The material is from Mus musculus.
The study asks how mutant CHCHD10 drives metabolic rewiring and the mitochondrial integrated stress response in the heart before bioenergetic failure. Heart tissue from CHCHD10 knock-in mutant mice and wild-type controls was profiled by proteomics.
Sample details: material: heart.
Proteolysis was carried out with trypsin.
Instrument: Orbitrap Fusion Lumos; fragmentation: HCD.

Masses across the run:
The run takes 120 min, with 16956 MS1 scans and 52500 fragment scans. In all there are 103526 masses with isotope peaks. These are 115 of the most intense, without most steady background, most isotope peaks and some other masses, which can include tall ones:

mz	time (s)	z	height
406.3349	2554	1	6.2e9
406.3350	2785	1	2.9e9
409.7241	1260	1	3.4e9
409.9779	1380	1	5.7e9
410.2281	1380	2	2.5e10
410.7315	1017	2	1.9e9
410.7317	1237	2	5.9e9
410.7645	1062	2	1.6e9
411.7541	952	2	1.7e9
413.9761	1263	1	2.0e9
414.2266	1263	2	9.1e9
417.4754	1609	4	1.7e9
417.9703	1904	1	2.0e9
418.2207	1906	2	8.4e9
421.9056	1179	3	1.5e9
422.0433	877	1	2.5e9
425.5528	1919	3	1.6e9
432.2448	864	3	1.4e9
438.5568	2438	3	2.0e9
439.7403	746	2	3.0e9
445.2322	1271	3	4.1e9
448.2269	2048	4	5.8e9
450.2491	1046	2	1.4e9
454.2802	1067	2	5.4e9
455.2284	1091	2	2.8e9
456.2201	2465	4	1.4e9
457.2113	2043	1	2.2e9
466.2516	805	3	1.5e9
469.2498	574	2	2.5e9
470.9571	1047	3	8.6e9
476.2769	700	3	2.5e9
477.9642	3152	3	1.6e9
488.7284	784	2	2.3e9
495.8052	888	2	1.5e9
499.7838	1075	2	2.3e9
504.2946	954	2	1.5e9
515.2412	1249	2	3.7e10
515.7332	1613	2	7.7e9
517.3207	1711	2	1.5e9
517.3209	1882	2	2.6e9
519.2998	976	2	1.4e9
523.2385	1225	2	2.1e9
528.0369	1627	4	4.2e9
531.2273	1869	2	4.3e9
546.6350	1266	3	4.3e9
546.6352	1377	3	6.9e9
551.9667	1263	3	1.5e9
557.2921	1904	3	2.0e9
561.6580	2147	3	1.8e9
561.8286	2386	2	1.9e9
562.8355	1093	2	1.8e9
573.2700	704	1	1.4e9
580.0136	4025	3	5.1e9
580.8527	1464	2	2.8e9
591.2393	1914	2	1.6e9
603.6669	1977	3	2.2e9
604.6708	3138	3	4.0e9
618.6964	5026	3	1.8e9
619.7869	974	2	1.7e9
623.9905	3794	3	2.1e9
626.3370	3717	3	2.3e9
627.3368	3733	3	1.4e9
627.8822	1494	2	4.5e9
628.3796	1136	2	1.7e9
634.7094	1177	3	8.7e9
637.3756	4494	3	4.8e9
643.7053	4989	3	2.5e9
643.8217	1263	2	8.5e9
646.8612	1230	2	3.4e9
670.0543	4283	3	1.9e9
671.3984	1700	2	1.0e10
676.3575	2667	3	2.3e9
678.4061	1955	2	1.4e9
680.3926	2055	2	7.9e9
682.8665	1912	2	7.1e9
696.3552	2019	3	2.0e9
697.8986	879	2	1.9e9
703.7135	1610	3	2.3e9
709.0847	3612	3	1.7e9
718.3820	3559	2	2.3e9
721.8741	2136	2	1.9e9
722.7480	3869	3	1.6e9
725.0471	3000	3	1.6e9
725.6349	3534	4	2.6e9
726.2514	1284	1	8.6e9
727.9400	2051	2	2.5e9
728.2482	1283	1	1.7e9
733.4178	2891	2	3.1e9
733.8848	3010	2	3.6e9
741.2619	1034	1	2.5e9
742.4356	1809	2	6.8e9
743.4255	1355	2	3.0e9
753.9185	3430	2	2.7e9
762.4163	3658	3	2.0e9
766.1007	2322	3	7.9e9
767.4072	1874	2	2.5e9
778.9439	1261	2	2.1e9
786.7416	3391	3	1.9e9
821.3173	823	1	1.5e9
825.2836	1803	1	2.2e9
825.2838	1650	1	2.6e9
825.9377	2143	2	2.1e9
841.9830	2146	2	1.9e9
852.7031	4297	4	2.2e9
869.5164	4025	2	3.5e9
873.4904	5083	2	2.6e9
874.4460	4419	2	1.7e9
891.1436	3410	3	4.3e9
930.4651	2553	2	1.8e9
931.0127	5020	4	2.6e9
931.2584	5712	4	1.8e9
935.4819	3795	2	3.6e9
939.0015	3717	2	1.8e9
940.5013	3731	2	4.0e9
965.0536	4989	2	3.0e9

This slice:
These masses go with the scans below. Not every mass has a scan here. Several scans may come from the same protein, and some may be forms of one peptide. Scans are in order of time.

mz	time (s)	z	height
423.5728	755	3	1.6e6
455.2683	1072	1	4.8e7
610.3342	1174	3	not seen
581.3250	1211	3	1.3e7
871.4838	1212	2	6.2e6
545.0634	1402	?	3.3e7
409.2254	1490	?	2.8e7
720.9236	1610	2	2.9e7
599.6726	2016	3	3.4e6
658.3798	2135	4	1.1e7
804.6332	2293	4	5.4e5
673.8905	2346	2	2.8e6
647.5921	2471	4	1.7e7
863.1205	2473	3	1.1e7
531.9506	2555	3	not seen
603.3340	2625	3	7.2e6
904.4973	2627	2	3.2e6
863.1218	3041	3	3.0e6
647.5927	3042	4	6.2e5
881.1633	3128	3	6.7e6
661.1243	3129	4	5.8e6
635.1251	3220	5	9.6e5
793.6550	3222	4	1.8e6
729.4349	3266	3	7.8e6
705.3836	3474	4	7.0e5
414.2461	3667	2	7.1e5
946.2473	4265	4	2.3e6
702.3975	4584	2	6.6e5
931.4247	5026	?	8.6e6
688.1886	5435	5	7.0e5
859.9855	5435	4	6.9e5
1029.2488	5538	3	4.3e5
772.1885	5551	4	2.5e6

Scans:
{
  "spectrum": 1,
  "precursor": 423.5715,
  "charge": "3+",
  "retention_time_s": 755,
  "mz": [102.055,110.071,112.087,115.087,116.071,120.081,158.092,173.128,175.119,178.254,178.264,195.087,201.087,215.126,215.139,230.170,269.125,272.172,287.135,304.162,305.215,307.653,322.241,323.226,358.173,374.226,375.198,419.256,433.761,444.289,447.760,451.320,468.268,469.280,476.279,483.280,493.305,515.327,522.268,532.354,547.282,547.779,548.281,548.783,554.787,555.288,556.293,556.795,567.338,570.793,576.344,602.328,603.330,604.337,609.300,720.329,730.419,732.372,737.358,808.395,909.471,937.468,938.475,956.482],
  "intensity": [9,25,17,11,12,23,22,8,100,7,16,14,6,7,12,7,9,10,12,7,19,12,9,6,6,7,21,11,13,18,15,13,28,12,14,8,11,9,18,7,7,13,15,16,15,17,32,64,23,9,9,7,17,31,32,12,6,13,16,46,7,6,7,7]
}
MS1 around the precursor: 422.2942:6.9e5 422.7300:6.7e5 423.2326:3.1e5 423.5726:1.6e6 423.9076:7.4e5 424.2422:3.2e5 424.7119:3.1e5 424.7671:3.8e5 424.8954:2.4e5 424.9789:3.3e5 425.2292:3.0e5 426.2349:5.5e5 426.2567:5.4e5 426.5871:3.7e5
What it could be:
* (tmtpro)-RAQSFAER [0.99]
Assignments: 102.06 = E immonium | 112.09 = R-NH3 immonium | 120.08 = F immonium | 158.09 = y1-NH3 | 175.12 = y1 | 287.14 = y2-NH3 | 304.16 = y2 | 305.22 = cleaved tag | 358.17 = y3-NH3 | 374.23 = b4++ | 375.20 = y3 | 447.76 = b5++ | 483.28 = b6++ | 515.33 = b2-NH3 | 522.27 = y4 | 532.35 = b2 | 609.30 = y5 | 720.33 = y6-NH3 | 730.42 = b4-NH3 | 737.36 = y6 | 808.40 = y7

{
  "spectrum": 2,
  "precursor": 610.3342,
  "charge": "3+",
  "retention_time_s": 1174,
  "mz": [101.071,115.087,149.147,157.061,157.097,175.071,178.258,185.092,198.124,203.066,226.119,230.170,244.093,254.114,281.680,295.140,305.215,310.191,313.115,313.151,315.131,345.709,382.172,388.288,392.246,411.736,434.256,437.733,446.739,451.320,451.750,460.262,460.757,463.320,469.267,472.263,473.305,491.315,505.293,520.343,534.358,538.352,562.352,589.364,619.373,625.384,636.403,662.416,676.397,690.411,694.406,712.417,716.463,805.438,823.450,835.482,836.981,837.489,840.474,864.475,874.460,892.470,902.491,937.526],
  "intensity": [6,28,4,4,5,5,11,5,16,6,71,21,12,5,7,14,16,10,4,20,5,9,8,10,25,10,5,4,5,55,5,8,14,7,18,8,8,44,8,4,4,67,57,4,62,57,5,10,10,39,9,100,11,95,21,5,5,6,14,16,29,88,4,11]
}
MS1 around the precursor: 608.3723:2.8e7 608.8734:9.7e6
What it could be:
* (tmtpro)-SVAGADSPQSSSK(tmtpro) [0.99]
Assignments: 101.07 = Q immonium | 157.06 = int SS-H2O | 157.10 = int SP-CO | 175.07 = int SS | 185.09 = int SP | 198.12 = int PQ-CO | 203.07 = int DS | 226.12 = int PQ | 244.09 = int GAD | 295.14 = int SPQ-H2O | 305.22 = cleaved tag | 313.15 = int SPQ | 315.13 = int AGAD | 392.25 = b1 | 411.74 = y5-H2O++ | 451.32 = y1 | 460.26 = y6-H2O++ | 460.76 = y6-NH3++ | 463.32 = a2 | 469.27 = y6++ | 473.31 = b2-H2O | 491.32 = b2 | 520.34 = y2-H2O | 534.36 = a3 | 538.35 = y2 | 562.35 = b3 | 619.37 = b4 | 625.38 = y3 | 662.42 = a5 | 690.41 = b5 | 694.41 = y4-H2O | 712.42 = y4 | 805.44 = b6 | 823.45 = y5-NH3 | 840.47 = y5 | 864.48 = a7 | 874.46 = b7-H2O | 892.47 = b7 | 937.53 = y6

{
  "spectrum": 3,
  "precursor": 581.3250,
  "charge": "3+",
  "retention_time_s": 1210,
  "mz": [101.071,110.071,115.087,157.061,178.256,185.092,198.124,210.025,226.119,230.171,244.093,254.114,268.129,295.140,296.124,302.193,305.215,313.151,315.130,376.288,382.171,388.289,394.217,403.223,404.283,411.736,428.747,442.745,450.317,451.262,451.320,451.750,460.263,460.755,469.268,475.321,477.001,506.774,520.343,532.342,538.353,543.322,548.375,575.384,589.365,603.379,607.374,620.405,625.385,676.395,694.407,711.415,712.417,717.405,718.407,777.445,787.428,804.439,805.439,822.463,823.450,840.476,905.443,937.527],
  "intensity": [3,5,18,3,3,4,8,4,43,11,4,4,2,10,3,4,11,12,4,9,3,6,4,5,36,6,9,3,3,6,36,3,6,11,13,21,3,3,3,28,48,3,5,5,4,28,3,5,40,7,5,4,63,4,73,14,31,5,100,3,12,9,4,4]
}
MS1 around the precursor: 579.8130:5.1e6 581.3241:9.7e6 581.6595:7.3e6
Relative to scan 2, this peptide measures about 87.03 Da lighter. The peaks in common include scan 2's y1, y2, y3, y4, y5, y6 and y6++. Shifted by that mass: scan 2's b2 to 404.28 (b1 here), b3 to 475.32 (b2 here), b4 to 532.34 (b3 here), b5 to 603.38 (b4 here), b6 to 718.41 (b5 here).
What it could be:
* (tmtpro)-VAGADSPQSSSK(tmtpro) [0.99]
Assignments: 101.07 = Q immonium | 185.09 = int SP | 198.12 = int PQ-CO | 226.12 = int PQ | 244.09 = int GAD | 295.14 = int SPQ-H2O | 305.22 = cleaved tag | 313.15 = int SPQ | 315.13 = int AGAD | 376.29 = a1 | 404.28 = b1 | 411.74 = y5-H2O++ | 451.32 = y1 | 460.26 = y6-H2O++ | 460.76 = y6-NH3++ | 469.27 = y6++ | 475.32 = b2 | 520.34 = y2-H2O | 532.34 = b3 | 538.35 = y2 | 575.38 = a4 | 603.38 = b4 | 607.37 = y3-H2O | 625.39 = y3 | 694.41 = y4-H2O | 712.42 = y4 | 718.41 = b5 | 777.45 = a6 | 787.43 = b6-H2O | 805.44 = b6 | 822.46 = y5-H2O | 823.45 = y5-NH3 | 840.48 = y5 | 937.53 = y6

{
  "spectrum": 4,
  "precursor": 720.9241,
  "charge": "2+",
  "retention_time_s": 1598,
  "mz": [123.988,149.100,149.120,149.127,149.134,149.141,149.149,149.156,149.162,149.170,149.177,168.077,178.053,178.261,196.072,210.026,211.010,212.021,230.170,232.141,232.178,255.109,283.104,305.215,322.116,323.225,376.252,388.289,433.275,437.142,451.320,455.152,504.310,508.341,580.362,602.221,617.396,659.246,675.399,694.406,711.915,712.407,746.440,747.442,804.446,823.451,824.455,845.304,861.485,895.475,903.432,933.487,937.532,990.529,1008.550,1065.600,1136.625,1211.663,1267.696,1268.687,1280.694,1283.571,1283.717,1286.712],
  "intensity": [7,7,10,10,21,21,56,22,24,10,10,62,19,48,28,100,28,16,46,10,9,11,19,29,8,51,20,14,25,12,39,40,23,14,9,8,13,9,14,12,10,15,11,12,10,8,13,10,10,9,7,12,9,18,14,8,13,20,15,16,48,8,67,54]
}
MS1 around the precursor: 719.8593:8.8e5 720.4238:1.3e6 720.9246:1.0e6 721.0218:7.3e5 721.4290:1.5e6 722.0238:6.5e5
What it could be:
* (tmtpro)-AQLENEK(tmtpro) via the M+1 peak [0.75]
* another sequence or form [0.25]
Assignments: 305.22 = cleaved tag | 376.25 = b1 | 451.32 = y1 | 504.31 = b2 | 580.36 = y2 | 617.40 = b3 | 694.41 = y3 | 711.92 = p-NH3++ | 746.44 = b4 | 747.44 = b4 isotope | 823.45 = y4 | 824.46 = y4 isotope

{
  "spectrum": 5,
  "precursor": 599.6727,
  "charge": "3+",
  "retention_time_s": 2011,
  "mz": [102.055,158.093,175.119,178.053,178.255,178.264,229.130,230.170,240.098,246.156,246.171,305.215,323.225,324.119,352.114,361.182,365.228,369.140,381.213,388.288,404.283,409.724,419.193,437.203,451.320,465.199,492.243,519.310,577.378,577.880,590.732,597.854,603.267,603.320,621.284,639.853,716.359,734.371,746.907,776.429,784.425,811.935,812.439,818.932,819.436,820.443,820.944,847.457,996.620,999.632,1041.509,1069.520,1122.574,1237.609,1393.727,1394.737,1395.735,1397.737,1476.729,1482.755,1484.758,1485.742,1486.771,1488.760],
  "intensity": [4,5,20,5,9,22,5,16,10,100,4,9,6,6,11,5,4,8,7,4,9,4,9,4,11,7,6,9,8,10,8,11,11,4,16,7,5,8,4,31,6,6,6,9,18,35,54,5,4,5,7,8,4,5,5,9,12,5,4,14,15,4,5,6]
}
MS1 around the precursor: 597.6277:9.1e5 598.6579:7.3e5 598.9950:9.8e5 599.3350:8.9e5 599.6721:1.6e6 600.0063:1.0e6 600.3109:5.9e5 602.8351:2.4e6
What it could be:
* (tmtpro)-VDK(tmtpro)NEIEDAR [0.99]
Assignments: 102.06 = E immonium | 158.09 = y1-NH3 | 175.12 = y1 | 229.13 = y2-NH3 | 246.16 = y2 | 305.22 = cleaved tag | 361.18 = y3 | 404.28 = b1 | 519.31 = b2 | 597.85 = b5++ | 639.85 = y8++ | 776.43 = b8++ | 1393.73 = y9

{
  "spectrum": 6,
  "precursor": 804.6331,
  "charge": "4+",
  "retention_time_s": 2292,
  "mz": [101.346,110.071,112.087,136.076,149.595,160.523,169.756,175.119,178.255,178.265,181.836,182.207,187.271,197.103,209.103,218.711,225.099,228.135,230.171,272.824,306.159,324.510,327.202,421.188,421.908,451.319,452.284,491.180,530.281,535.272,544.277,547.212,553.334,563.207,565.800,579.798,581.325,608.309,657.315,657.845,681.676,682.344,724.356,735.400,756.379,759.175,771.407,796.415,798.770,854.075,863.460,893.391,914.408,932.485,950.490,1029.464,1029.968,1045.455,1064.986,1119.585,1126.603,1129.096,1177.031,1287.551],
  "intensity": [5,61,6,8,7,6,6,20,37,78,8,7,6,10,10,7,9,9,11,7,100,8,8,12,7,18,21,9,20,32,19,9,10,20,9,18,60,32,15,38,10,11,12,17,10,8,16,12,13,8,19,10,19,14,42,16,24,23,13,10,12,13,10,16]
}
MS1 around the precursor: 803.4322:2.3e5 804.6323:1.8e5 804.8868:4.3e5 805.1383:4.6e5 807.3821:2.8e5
What it could be:
* (tmtpro)-FEPGQSHAGVVQYSHNQMQEHVDMR [0.99]
Assignments: 110.07 = H immonium | 112.09 = R-NH3 immonium | 136.08 = Y immonium | 175.12 = y1 | 197.10 = int SH-CO | 209.10 = int HA | 225.10 = int SH | 228.14 = int VQ | 306.16 = y2 | 327.20 = int VVQ | 421.19 = y3 | 452.28 = b1 | 535.27 = b7-H2O++ | 544.28 = b7++ | 553.33 = a2 | 579.80 = b8++ | 581.33 = b2 | 608.31 = b9++ | 657.32 = y5 | 657.85 = b10++ | 681.68 = b16+++ | 724.36 = b17+++ | 735.40 = b4 | 771.41 = b12++ | 863.46 = b5 | 914.41 = y7 | 932.49 = b6-H2O | 950.49 = b6 | 1029.46 = y17++ | 1029.97 = y17++ isotope | 1045.46 = y8 | 1064.99 = y18++ | 1177.03 = y20++ | 1287.55 = y10

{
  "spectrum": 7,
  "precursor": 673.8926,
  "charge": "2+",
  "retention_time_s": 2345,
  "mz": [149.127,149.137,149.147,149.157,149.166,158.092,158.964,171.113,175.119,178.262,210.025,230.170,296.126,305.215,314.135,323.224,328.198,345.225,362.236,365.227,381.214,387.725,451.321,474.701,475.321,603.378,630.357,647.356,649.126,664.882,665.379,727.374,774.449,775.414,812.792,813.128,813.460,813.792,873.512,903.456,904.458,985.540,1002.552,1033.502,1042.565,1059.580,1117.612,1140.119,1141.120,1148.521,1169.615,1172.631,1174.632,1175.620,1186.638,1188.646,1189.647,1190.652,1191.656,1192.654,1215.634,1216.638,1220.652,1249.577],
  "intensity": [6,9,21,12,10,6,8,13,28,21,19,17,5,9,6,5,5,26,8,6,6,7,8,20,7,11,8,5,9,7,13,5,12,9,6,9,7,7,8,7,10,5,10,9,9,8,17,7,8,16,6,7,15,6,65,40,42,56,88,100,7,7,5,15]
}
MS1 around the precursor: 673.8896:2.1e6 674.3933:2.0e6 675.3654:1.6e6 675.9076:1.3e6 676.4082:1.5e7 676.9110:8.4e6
What it could be:
* (tmtpro)-GLQNGVEGLR [0.99]
Assignments: 158.09 = y1-NH3 | 175.12 = y1 | 305.22 = cleaved tag | 328.20 = y3-NH3 | 345.23 = y3 | 362.24 = b1 | 475.32 = b2 | 603.38 = b3 | 630.36 = y6 | 664.88 = p-H2O++ | 665.38 = p-NH3++ | 727.37 = y7-NH3 | 774.45 = b5 | 873.51 = b6 | 985.54 = y9 | 1002.55 = b7 | 1059.58 = b8

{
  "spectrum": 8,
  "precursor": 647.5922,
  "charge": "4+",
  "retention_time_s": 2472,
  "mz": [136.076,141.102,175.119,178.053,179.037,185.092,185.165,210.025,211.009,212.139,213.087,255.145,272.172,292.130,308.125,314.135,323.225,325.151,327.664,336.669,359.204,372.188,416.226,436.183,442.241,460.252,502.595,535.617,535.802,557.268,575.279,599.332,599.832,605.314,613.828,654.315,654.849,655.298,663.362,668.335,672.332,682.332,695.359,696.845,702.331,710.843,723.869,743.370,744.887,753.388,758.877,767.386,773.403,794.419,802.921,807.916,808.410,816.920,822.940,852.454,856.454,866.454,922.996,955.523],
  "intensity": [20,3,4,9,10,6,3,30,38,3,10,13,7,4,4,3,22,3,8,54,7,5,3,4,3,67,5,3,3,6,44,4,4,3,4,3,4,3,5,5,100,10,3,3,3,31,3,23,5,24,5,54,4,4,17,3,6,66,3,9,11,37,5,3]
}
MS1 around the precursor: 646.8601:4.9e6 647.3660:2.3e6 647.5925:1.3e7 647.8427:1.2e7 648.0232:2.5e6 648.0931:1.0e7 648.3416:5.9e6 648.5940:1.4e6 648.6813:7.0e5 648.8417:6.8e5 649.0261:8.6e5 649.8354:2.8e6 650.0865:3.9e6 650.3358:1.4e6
What it could be:
* (tmtpro)-SGYQQAASEHGLVVIAPDTSPR [0.99]
Assignments: 136.08 = Y immonium | 175.12 = y1 | 185.09 = int SP | 213.09 = int PD | 255.15 = y2-NH3 | 272.17 = y2 | 292.13 = int YQ | 314.14 = int PDT | 327.66 = y6-H2O++ | 336.67 = y6++ | 359.20 = y3 | 372.19 = y7++ | 442.24 = y4-H2O | 460.25 = y4 | 557.27 = y5-H2O | 575.28 = y5 | 654.32 = y6-H2O | 672.33 = y6 | 682.33 = b10++ | 702.33 = b11-NH3++ | 710.84 = b11++ | 743.37 = y7 | 758.88 = b12-NH3++ | 767.39 = b12++ | 807.92 = b13-H2O++ | 808.41 = b13-NH3++ | 816.92 = b13++ | 856.45 = y8 | 866.45 = b14++ | 923.00 = b15++ | 955.52 = y9

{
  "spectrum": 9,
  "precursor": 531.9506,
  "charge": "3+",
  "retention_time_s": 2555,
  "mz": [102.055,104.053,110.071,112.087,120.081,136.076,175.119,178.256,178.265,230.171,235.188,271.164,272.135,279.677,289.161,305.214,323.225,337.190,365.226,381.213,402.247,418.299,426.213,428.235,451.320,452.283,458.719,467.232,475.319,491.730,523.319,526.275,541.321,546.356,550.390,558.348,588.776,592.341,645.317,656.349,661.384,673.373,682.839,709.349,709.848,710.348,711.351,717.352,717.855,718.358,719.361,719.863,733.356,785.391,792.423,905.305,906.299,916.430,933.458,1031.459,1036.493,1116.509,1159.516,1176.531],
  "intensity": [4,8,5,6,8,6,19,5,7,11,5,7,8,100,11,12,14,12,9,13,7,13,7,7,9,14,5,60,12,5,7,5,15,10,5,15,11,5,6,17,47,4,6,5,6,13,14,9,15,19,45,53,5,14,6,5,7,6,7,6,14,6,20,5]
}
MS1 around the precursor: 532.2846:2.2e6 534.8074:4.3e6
What it could be:
* (tmtpro)-LGADMEDLRNR [0.99]
Assignments: 102.06 = E immonium | 104.05 = M immonium | 112.09 = R-NH3 immonium | 175.12 = y1 | 271.16 = y4-NH3++ | 272.14 = y2-NH3 | 279.68 = y4++ | 289.16 = y2 | 305.21 = cleaved tag | 337.19 = y5++ | 418.30 = b1 | 428.24 = y3-NH3 | 458.72 = y7-NH3++ | 467.23 = y7++ | 475.32 = b2 | 526.28 = p-NH3+++ | 541.32 = y4-NH3 | 546.36 = b3 | 558.35 = y4 | 588.78 = y10++ | 656.35 = y5-NH3 | 661.38 = b4 | 673.37 = y5 | 785.39 = y6-NH3 | 792.42 = b5 | 916.43 = y7-NH3 | 933.46 = y7 | 1031.46 = y8-NH3 | 1036.49 = b7 | 1159.52 = y10-NH3 | 1176.53 = y10

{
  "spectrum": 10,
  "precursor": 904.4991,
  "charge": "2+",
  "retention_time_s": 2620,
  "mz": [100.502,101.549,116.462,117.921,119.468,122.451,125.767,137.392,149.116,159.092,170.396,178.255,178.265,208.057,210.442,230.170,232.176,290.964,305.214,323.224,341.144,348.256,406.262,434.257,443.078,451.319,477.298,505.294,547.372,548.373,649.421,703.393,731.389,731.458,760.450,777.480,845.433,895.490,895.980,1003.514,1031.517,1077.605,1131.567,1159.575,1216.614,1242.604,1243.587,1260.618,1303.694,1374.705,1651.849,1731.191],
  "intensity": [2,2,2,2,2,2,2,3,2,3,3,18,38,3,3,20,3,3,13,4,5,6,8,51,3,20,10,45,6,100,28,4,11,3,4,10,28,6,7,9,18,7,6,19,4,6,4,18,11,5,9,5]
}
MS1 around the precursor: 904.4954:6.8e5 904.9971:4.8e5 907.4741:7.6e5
What it could be:
* (tmtpro)-EAPENWQTPK(tmtpro) [0.99]
Assignments: 159.09 = W immonium | 305.21 = cleaved tag | 341.14 = int PEN | 406.26 = a1 | 434.26 = b1 | 451.32 = y1 | 477.30 = a2 | 505.29 = b2 | 548.37 = y2 | 649.42 = y3 | 703.39 = a4 | 731.39 = b4 | 760.45 = y4-NH3 | 777.48 = y4 | 845.43 = b5 | 895.49 = p-H2O++ | 895.98 = p-NH3++ | 1003.51 = a6 | 1031.52 = b6 | 1077.61 = y6 | 1159.58 = b7 | 1242.60 = b8-H2O | 1243.59 = b8-NH3 | 1260.62 = b8 | 1303.69 = y8

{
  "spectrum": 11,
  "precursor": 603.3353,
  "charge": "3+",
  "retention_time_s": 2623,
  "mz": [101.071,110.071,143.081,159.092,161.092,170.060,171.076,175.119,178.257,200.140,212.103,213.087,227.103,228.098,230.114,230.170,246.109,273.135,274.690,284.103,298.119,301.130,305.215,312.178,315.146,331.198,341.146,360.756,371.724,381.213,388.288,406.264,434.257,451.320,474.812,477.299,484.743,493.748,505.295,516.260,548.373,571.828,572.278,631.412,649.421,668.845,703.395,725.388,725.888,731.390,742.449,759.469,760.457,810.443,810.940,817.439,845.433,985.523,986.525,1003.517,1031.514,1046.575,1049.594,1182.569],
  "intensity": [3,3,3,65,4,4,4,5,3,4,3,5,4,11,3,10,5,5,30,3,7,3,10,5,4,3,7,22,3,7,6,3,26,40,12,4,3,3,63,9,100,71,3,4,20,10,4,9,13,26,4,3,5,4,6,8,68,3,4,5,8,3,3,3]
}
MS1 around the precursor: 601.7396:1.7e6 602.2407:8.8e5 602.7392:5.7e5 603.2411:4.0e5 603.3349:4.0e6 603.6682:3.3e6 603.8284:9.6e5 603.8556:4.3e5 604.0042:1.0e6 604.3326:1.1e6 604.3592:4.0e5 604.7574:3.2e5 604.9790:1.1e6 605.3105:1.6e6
Same neutral mass as scan 10, in a different charge state and at about the same time. Recurring here: scan 10's b1, b2, b4, b5, b6, y1, y2 and y3.
What it could be:
* (tmtpro)-EAPENWQTPK(tmtpro) [0.99]
Assignments: 101.07 = Q immonium | 159.09 = W immonium | 212.10 = int QT-H2O | 227.10 = int PE | 230.11 = int QT | 273.14 = int NW-CO | 274.69 = y2++ | 301.13 = int NW | 305.22 = cleaved tag | 315.15 = int WQ | 341.15 = int PEN | 406.26 = a1 | 434.26 = b1 | 451.32 = y1 | 477.30 = a2 | 505.30 = b2 | 548.37 = y2 | 631.41 = y3-H2O | 649.42 = y3 | 703.40 = a4 | 731.39 = b4 | 759.47 = y4-H2O | 760.46 = y4-NH3 | 817.44 = a5 | 845.43 = b5 | 1003.52 = a6 | 1031.51 = b6

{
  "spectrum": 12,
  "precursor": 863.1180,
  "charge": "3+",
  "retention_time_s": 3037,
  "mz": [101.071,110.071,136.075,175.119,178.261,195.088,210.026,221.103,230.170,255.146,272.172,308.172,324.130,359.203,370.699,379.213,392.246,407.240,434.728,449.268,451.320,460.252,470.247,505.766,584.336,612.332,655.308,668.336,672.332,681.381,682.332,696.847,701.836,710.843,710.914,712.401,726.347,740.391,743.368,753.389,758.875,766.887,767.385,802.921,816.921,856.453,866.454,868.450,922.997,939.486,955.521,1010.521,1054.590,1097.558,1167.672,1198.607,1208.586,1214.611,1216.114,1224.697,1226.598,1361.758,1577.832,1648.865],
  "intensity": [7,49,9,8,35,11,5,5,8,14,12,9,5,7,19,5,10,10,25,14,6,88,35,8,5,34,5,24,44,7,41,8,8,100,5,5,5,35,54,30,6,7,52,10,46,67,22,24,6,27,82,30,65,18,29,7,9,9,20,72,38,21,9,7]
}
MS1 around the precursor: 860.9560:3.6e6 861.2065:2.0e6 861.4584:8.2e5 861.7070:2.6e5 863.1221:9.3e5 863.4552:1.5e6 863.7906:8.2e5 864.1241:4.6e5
Same neutral mass as scan 8, in a different charge state, but 9 min later. Shared peaks include that scan's y1, y2, y3, y4, y6, y7, y8 and y9.
What it could be:
* (tmtpro)-SGYQQAASEHGLVVIAPDTSPR [0.99]
Assignments: 101.07 = Q immonium | 110.07 = H immonium | 136.08 = Y immonium | 175.12 = y1 | 195.09 = int HG | 255.15 = y2-NH3 | 272.17 = y2 | 308.17 = int HGL | 324.13 = int EHG | 359.20 = y3 | 392.25 = b1 | 407.24 = int HGLV | 449.27 = b2 | 460.25 = y4 | 584.34 = y11++ | 612.33 = b3 | 655.31 = y6-NH3 | 672.33 = y6 | 681.38 = y13++ | 682.33 = b10++ | 701.84 = b11-H2O++ | 710.84 = b11++ | 712.40 = a4 | 726.35 = y7-NH3 | 740.39 = b4 | 743.37 = y7 | 758.88 = b12-NH3++ | 767.39 = b12++ | 816.92 = b13++ | 856.45 = y8 | 866.45 = b14++ | 868.45 = b5 | 923.00 = b15++ | 939.49 = b6 | 955.52 = y9 | 1010.52 = b7 | 1054.59 = y10 | 1097.56 = b8 | 1167.67 = y11 | 1198.61 = b21-NH3++ | 1208.59 = b9-H2O | 1224.70 = y12 | 1226.60 = b9 | 1361.76 = y13 | 1577.83 = y15 | 1648.87 = y16

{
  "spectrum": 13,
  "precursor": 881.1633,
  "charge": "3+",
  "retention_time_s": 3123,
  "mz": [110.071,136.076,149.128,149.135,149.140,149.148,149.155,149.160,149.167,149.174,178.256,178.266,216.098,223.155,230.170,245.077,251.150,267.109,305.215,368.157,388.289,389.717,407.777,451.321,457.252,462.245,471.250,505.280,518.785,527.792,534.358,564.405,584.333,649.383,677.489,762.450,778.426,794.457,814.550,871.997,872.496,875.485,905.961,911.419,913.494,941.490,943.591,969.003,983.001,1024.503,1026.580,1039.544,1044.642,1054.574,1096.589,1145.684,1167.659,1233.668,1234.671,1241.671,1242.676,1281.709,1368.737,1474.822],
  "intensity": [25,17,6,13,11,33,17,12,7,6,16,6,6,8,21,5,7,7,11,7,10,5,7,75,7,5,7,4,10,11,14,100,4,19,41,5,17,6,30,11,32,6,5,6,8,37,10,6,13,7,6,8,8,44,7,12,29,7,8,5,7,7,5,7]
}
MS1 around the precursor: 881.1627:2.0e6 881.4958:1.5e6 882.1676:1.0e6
What it could be:
* TK(tmtpro)DEYLINSQTTEHIIK(tmtpro) [0.98]
Assignments: 110.07 = H immonium | 136.08 = Y immonium | 216.10 = int SQ | 223.16 = int HI-CO | 245.08 = int DE | 251.15 = int HI | 267.11 = int EH | 305.22 = cleaved tag | 368.16 = int TEH | 389.72 = b4++ | 407.78 = y4++ | 451.32 = y1 | 462.25 = b5-H2O++ | 471.25 = b5++ | 518.79 = b6-H2O++ | 527.79 = b6++ | 534.36 = b2 | 564.41 = y2 | 584.33 = b7++ | 649.38 = b3 | 677.49 = y3 | 778.43 = b4 | 794.46 = y11++ | 814.55 = y4 | 875.49 = p-NH3+++ | 905.96 = b13-NH3++ | 913.49 = a5 | 941.49 = b5 | 943.59 = y5 | 983.00 = b14++ | 1026.58 = a6 | 1039.54 = b15++ | 1044.64 = y6 | 1054.57 = b6 | 1145.68 = y7 | 1167.66 = b7 | 1281.71 = b8 | 1368.74 = b9 | 1474.82 = y10

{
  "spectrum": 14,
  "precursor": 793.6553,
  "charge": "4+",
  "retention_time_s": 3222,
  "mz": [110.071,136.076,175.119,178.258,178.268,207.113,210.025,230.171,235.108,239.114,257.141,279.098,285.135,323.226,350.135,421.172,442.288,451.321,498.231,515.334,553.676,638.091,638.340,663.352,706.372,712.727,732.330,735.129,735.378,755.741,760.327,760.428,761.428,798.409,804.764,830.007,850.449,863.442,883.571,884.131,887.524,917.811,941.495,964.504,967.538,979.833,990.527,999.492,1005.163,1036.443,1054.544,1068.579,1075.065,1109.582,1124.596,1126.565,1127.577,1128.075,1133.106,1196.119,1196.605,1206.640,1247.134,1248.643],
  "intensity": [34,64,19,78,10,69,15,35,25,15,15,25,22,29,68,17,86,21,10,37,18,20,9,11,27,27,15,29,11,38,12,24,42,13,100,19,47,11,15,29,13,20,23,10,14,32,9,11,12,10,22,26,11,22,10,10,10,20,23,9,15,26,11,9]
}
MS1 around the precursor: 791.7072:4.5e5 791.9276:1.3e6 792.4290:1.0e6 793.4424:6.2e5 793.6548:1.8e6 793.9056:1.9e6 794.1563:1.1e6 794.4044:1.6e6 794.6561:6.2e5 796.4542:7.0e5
What it could be:
* AYDATTHFETTC(cam)DDIK(tmtpro)DIYK(tmtpro)R [0.99]
Assignments: 110.07 = H immonium | 136.08 = Y immonium | 175.12 = y1 | 207.11 = a2 | 235.11 = b2 | 239.11 = int TH | 257.14 = int HF-CO | 279.10 = int YD | 285.14 = int HF | 350.14 = b3 | 421.17 = b4 | 442.29 = y4++ | 515.33 = y7+++ | 553.68 = y8+++ | 706.37 = y18++++ | 712.73 = y12+++ | 732.33 = a7 | 735.13 = y19++++ | 735.38 = y19++++ isotope | 755.74 = y13+++ | 760.33 = b7 | 804.76 = y14+++ | 830.01 = y8++ | 850.45 = y15+++ | 883.57 = y4 | 884.13 = y16+++ | 887.52 = y9++ | 917.81 = y17+++ | 941.50 = y18+++ | 967.54 = y10++ | 979.83 = y19+++ | 1036.44 = b9 | 1068.58 = y12++ | 1124.60 = y13-NH3++ | 1133.11 = y13++ | 1206.64 = y14++

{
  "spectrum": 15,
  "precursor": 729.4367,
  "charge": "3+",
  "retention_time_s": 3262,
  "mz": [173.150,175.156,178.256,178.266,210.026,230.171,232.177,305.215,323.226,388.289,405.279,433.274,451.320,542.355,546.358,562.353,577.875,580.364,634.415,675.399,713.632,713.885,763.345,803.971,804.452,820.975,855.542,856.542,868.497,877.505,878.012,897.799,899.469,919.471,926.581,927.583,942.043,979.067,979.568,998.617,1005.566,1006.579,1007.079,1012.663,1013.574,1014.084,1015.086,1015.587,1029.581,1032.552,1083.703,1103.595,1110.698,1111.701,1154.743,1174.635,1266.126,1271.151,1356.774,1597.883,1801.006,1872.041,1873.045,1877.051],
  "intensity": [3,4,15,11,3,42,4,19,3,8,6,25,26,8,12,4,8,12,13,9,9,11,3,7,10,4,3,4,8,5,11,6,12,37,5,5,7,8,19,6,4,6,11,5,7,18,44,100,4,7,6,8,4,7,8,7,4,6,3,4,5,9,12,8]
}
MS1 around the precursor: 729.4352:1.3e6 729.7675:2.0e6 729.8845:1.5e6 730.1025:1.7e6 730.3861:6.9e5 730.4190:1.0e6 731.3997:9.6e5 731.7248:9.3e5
What it could be:
* (tmtpro)-QLEEDIAAK(tmtpro)EK(tmtpro) [0.99]
Assignments: 305.22 = cleaved tag | 405.28 = a1 | 433.27 = b1 | 451.32 = y1 | 542.36 = y4++ | 546.36 = b2 | 562.35 = y2-H2O | 577.88 = y5++ | 580.36 = y2 | 634.42 = y6++ | 675.40 = b3 | 803.97 = b9++ | 804.45 = b4 | 820.98 = y9++ | 868.50 = b10++ | 877.51 = y10++ | 919.47 = b5 | 1012.66 = y3 | 1032.55 = b6 | 1083.70 = y4 | 1103.60 = b7 | 1154.74 = y5 | 1174.64 = b8

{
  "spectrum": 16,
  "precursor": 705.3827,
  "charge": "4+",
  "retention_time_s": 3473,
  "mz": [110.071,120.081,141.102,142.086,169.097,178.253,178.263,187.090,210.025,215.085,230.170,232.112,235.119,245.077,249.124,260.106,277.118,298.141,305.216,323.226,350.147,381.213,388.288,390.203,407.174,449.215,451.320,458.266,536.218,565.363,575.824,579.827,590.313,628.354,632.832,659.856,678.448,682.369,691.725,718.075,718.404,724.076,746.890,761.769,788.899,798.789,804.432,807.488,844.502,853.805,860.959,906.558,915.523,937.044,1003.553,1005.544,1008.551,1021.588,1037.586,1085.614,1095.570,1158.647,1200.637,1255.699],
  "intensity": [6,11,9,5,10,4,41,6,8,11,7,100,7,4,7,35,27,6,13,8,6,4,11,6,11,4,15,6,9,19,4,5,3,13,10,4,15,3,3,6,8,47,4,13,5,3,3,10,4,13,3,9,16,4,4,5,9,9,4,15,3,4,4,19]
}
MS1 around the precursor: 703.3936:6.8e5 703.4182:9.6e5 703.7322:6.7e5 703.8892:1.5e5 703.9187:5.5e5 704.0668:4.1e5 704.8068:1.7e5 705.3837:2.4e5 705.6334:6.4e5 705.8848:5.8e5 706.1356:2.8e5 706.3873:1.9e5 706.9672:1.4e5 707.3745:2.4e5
What it could be:
* C(cam)VFELPAENAK(tmtpro)PHDVEINK(tmtpro) [0.99]
Assignments: 110.07 = H immonium | 120.08 = F immonium | 141.10 = int PA-CO | 169.10 = int PA | 232.11 = a2 | 235.12 = int PH | 249.12 = int FE-CO | 260.11 = b2 | 277.12 = int FE | 298.14 = int PAE | 305.22 = cleaved tag | 350.15 = int PHD | 390.20 = int FEL | 407.17 = b3 | 449.22 = int PHDV | 451.32 = y1 | 536.22 = b4 | 565.36 = y2 | 579.83 = y7++ | 628.35 = y8++ | 678.45 = y3 | 691.73 = y13+++ | 724.08 = y14+++ | 761.77 = y15+++ | 807.49 = y4 | 844.50 = y9++ | 853.81 = y17+++ | 906.56 = y5 | 915.52 = int PAENAK(tmtpro) | 937.04 = y11++ | 1021.59 = y6 | 1085.61 = y14++ | 1158.65 = y7 | 1255.70 = y8

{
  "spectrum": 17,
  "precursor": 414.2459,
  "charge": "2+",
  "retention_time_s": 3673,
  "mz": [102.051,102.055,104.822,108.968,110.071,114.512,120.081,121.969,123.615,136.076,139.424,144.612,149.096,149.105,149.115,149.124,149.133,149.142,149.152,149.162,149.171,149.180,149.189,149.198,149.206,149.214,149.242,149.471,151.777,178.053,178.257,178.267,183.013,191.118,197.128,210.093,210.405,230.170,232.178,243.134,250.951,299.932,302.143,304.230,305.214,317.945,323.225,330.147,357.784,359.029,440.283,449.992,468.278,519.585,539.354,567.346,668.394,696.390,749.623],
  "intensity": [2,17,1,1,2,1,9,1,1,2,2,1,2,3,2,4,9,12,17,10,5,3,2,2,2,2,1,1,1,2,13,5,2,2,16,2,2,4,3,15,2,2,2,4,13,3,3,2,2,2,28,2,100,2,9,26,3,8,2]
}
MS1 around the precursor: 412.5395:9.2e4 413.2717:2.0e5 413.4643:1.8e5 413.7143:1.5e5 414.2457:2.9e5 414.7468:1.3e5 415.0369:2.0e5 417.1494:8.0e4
What it could be: unidentified

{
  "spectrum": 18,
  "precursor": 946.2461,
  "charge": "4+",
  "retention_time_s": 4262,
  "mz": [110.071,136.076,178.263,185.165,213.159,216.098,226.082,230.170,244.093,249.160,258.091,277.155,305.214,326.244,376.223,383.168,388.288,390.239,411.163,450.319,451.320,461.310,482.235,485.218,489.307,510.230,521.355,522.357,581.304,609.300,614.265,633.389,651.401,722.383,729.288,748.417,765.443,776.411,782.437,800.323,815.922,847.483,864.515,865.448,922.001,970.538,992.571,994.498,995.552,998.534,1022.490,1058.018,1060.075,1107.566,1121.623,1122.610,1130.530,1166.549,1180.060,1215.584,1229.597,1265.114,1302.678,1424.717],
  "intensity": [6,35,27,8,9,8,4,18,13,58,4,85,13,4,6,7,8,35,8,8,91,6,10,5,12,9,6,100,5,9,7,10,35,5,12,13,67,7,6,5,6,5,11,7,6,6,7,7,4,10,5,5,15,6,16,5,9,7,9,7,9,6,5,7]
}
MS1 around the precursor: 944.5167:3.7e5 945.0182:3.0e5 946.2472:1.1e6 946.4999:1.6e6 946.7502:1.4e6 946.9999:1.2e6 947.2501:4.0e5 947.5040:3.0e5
What it could be:
* YLIVVTDGHPLEGYK(tmtpro)EPC(cam)GGLEDAVNEAK(tmtpro) [0.90]
Assignments: 110.07 = H immonium | 136.08 = Y immonium | 185.17 = int IV-CO | 213.16 = int IV | 216.10 = int NE-CO | 226.08 = int NE-H2O | 244.09 = int NE | 249.16 = a2 | 258.09 = int PC(cam) | 277.16 = b2 | 305.21 = cleaved tag | 326.24 = int LIV | 390.24 = b3 | 411.16 = int TDGH | 451.32 = y1 | 461.31 = a4 | 485.22 = int PC(cam)GGL | 489.31 = b4 | 522.36 = y2 | 581.30 = y8-H2O++ | 614.27 = int PC(cam)GGLE | 633.39 = y3-H2O | 651.40 = y3 | 748.42 = y4-NH3 | 765.44 = y4 | 782.44 = int EGYK(tmtpro) | 847.48 = y5-NH3 | 864.52 = y5 | 970.54 = a9 | 992.57 = int PLEGYK(tmtpro) | 995.55 = b15++ | 998.53 = b9 | 1060.08 = b16++

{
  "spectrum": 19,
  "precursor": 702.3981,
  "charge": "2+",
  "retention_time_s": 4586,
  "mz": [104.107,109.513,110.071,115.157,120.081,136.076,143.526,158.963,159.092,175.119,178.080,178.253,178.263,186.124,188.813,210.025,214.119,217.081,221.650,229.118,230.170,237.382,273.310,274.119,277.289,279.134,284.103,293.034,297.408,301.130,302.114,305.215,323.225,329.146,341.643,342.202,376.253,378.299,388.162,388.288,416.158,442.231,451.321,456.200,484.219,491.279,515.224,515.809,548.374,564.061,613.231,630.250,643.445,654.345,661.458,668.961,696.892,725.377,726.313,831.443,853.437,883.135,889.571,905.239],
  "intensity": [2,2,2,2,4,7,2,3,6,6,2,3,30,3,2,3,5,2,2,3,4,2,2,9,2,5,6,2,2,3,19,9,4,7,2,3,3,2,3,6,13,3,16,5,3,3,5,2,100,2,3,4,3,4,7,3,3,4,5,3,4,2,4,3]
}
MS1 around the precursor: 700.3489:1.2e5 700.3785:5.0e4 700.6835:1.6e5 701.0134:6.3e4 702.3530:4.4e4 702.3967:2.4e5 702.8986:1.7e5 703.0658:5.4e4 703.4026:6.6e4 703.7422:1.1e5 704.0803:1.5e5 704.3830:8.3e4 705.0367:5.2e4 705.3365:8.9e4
What it could be:
* DWNVDLIPK(tmtpro) [0.99]
Assignments: 159.09 = W immonium | 186.12 = int NV-CO | 214.12 = int NV | 229.12 = int DL | 274.12 = a2 | 284.10 = b2-H2O | 301.13 = int WN | 302.11 = b2 | 305.22 = cleaved tag | 329.15 = int NVD | 342.20 = int DLI | 388.16 = a3 | 416.16 = b3 | 442.23 = int NVDL | 451.32 = y1 | 515.22 = b4 | 548.37 = y2 | 613.23 = b5-NH3 | 630.25 = b5 | 643.45 = y3-H2O | 661.46 = y3 | 726.31 = b6-NH3 | 889.57 = y5

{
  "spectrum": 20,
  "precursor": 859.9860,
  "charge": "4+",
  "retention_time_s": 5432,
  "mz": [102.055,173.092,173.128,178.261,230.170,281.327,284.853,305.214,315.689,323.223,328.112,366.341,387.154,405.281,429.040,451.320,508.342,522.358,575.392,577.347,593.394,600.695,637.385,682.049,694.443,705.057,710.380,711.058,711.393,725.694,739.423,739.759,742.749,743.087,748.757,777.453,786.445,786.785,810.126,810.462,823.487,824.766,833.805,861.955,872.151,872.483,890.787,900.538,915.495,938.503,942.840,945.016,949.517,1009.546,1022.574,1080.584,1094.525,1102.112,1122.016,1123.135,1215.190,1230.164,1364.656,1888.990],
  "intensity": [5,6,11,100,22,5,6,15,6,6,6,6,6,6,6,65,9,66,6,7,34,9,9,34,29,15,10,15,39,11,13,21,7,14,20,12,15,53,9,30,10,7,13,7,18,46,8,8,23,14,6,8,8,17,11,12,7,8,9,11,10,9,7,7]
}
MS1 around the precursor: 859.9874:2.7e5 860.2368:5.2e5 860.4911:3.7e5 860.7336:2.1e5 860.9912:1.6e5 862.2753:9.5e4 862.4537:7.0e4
What it could be:
* (tmtpro)-DRVLEELHK(tmtpro)AEDSLLAADETAAK(tmtpro) [0.99]
Assignments: 102.06 = E immonium | 305.21 = cleaved tag | 387.15 = int AADE | 451.32 = y1 | 522.36 = y2 | 593.39 = y3 | 600.70 = b10+++ | 682.05 = b12+++ | 694.44 = y4 | 711.06 = b13+++ | 748.76 = b14+++ | 786.45 = b15+++ | 810.13 = b16+++ | 823.49 = y5 | 833.81 = b17+++ | 872.15 = b18+++ | 872.48 = b18+++ isotope | 900.54 = b10++ | 938.50 = y6 | 1009.55 = y7 | 1022.57 = b12++ | 1080.58 = y8

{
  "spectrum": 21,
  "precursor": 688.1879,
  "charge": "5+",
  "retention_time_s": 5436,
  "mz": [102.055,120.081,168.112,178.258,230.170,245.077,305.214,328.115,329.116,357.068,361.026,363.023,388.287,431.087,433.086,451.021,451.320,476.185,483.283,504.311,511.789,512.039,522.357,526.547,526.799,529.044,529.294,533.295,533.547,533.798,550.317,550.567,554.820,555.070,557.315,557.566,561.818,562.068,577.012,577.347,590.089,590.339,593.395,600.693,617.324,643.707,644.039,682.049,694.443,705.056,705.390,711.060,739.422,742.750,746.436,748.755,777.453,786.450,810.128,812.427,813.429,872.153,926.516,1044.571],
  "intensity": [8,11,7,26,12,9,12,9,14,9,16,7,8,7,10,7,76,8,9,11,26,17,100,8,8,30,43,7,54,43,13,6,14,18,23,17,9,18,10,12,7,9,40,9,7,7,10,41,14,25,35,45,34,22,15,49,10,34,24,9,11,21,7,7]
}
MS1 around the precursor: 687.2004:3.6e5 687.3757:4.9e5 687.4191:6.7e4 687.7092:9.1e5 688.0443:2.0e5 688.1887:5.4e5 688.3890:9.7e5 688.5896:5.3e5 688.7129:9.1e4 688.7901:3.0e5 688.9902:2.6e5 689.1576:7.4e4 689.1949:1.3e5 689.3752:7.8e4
Same neutral mass as scan 20, at another charge and at about the same time. The peaks in common include scan 20's b14+++, b15+++, b16+++, b18+++, y1, y2, y3 and y4.
What it could be:
* (tmtpro)-DRVLEELHK(tmtpro)AEDSLLAADETAAK(tmtpro) [0.99]
Assignments: 102.06 = E immonium | 305.21 = cleaved tag | 451.32 = y1 | 522.36 = y2 | 577.01 = b9+++ | 577.35 = b9+++ isotope | 593.40 = y3 | 600.69 = b10+++ | 643.71 = b11+++ | 644.04 = b11+++ isotope | 682.05 = b12+++ | 694.44 = y4 | 711.06 = b13+++ | 748.76 = b14+++ | 786.45 = b15+++ | 810.13 = b16+++ | 872.15 = b18+++

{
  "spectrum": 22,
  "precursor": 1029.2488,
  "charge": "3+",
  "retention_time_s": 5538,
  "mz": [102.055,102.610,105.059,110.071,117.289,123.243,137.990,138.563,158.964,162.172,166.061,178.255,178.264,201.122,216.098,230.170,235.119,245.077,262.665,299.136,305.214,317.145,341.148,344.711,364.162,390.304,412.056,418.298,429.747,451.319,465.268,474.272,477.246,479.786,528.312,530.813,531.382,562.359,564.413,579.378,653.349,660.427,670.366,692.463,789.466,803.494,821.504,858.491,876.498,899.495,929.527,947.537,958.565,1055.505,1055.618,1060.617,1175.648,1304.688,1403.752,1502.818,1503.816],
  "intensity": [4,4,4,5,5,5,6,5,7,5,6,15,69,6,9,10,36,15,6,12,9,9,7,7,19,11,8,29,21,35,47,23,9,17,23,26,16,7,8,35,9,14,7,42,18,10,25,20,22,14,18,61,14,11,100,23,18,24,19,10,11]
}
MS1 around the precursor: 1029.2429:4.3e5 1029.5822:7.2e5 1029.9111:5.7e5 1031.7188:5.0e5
What it could be:
* (tmtpro)-LIEESAIDEVVVTNTIPHEIQK(tmtpro) [0.99]
Assignments: 102.06 = E immonium | 110.07 = H immonium | 201.12 = int VT | 216.10 = int TN | 235.12 = int PH | 245.08 = int DE | 299.14 = int TNT-H2O | 305.21 = cleaved tag | 317.15 = int TNT | 364.16 = int PHE | 390.30 = a1 | 418.30 = b1 | 451.32 = y1 | 477.25 = int IPHE | 479.79 = y5++ | 528.31 = y6++ | 531.38 = b2 | 579.38 = y2 | 660.43 = b3 | 692.46 = y3 | 789.47 = b4 | 803.49 = y4-H2O | 821.50 = y4 | 858.49 = b5-H2O | 876.50 = b5 | 929.53 = b6-H2O | 947.54 = b6 | 958.57 = y5 | 1055.62 = y6 | 1060.62 = b7 | 1175.65 = b8 | 1304.69 = b9 | 1403.75 = b10 | 1502.82 = b11 | 1503.82 = b11 isotope

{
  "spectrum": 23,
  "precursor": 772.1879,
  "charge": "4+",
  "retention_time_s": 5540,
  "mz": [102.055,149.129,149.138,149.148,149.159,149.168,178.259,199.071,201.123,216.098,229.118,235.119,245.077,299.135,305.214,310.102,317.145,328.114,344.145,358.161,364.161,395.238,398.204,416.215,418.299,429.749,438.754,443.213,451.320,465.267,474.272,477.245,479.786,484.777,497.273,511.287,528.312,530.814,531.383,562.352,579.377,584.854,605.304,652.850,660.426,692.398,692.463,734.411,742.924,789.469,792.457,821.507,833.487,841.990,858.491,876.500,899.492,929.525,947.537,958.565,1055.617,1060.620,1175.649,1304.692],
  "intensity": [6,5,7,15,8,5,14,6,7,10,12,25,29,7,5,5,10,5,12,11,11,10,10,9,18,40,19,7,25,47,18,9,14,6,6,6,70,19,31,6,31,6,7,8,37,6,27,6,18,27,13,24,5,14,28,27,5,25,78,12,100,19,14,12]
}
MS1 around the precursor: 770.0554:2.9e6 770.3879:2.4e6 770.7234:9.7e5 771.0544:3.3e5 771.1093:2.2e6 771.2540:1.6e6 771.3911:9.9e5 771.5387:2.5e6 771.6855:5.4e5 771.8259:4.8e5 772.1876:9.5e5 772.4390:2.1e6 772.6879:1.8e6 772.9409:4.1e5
Same neutral mass as scan 22, at another charge and at about the same time. The peaks in common include that scan's y1, y2, y3, y4, y5, y5++, y6 and y6++.
What it could be:
* (tmtpro)-LIEESAIDEVVVTNTIPHEIQK(tmtpro) [0.99]
Assignments: 102.06 = E immonium | 201.12 = int VT | 216.10 = int TN | 229.12 = int ID | 235.12 = int PH | 245.08 = int DE | 299.14 = int TNT-H2O | 305.21 = cleaved tag | 317.15 = int TNT | 344.15 = int DEV | 358.16 = int IDE | 364.16 = int PHE | 416.22 = int VTNT | 418.30 = b1 | 443.21 = int DEVV | 451.32 = y1 | 477.25 = int IPHE | 479.79 = y5++ | 528.31 = y6++ | 531.38 = b2 | 562.35 = y2-NH3 | 579.38 = y2 | 584.85 = y7++ | 605.30 = int PHEIQ | 660.43 = b3 | 692.40 = y9++ | 692.46 = y3 | 734.41 = y10-NH3++ | 742.92 = y10++ | 789.47 = b4 | 792.46 = y11++ | 821.51 = y4 | 833.49 = y12-NH3++ | 841.99 = y12++ | 858.49 = b5-H2O | 876.50 = b5 | 929.53 = b6-H2O | 947.54 = b6 | 958.57 = y5 | 1055.62 = y6 | 1060.62 = b7 | 1175.65 = b8 | 1304.69 = b9

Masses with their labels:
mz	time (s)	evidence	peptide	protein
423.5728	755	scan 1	(tmtpro)-RAQSFAER	Prpsap2
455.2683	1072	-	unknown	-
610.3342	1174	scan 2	(tmtpro)-SVAGADSPQSSSK(tmtpro)	Iars2
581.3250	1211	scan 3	(tmtpro)-VAGADSPQSSSK(tmtpro)	Iars2
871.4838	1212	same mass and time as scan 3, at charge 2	(tmtpro)-VAGADSPQSSSK(tmtpro)	Iars2
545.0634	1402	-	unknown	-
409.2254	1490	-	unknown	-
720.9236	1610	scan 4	(tmtpro)-AQLENEK(tmtpro) via the M+1 peak (uncertain)	Rdx (or a close relative), if the peptide is right
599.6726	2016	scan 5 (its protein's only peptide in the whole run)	(tmtpro)-VDK(tmtpro)NEIEDAR	Nudt12 (rests on one peptide)
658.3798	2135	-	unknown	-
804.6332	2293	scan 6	(tmtpro)-FEPGQSHAGVVQYSHNQMQEHVDMR	Col6a1
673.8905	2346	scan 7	(tmtpro)-GLQNGVEGLR	L2hgdh
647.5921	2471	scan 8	(tmtpro)-SGYQQAASEHGLVVIAPDTSPR	Esd
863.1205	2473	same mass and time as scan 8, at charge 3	(tmtpro)-SGYQQAASEHGLVVIAPDTSPR	Esd
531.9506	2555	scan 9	(tmtpro)-LGADMEDLRNR	Apoe
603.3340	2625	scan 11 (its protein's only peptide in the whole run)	(tmtpro)-EAPENWQTPK(tmtpro)	Aurkaip1 (rests on one peptide)
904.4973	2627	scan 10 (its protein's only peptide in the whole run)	(tmtpro)-EAPENWQTPK(tmtpro)	Aurkaip1 (rests on one peptide)
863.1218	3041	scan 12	(tmtpro)-SGYQQAASEHGLVVIAPDTSPR	Esd
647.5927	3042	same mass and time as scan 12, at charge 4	(tmtpro)-SGYQQAASEHGLVVIAPDTSPR	Esd
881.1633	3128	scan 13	TK(tmtpro)DEYLINSQTTEHIIK(tmtpro)	Iars2
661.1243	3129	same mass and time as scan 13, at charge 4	TK(tmtpro)DEYLINSQTTEHIIK(tmtpro)	Iars2
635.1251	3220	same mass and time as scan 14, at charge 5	AYDATTHFETTC(cam)DDIK(tmtpro)DIYK(tmtpro)R	Gdi2
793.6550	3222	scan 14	AYDATTHFETTC(cam)DDIK(tmtpro)DIYK(tmtpro)R	Gdi2
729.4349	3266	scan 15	(tmtpro)-QLEEDIAAK(tmtpro)EK(tmtpro)	Tpm1
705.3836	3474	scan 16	C(cam)VFELPAENAK(tmtpro)PHDVEINK(tmtpro)	Vapb
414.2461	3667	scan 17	unknown	-
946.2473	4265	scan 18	YLIVVTDGHPLEGYK(tmtpro)EPC(cam)GGLEDAVNEAK(tmtpro)	Col6a1
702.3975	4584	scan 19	DWNVDLIPK(tmtpro)	Gdi2 (or a close relative)
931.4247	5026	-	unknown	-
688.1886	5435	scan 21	(tmtpro)-DRVLEELHK(tmtpro)AEDSLLAADETAAK(tmtpro)	Tpm1
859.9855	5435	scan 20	(tmtpro)-DRVLEELHK(tmtpro)AEDSLLAADETAAK(tmtpro)	Tpm1
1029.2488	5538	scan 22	(tmtpro)-LIEESAIDEVVVTNTIPHEIQK(tmtpro)	Prpsap2
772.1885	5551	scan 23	(tmtpro)-LIEESAIDEVVVTNTIPHEIQK(tmtpro)	Prpsap2

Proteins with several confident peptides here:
- Scans 1, 22 and 23: 2 peptides of Phosphoribosyl pyrophosphate synthase-associated protein 2 (Prpsap2, Q8R574). These scans cover residues 195-202 and 309-330 of its 369 residues.
- Scans 2, 3 and 13: 3 peptides of Isoleucine--tRNA ligase, mitochondrial (Iars2, Q8BIJ6). These scans cover residues 44-56 and 539-555 of its 1012 residues.
- Scans 6 and 18: 2 peptides of Collagen alpha-1(VI) chain (Col6a1, Q04857). These scans cover residues 151-179 and 652-676 of its 1025 residues.
- Scans 14 and 19: 2 peptides of Rab GDP dissociation inhibitor beta (Gdi2, Q61598). These scans cover residues 71-79 and 403-423 of its 445 residues. 1 of the peptides could also come from a close relative.
- Scans 15, 20 and 21: 2 peptides of Tropomyosin 1, alpha (Tpm1, F8WID5). These scans cover residues 38-48 and 58-80 of its 326 residues.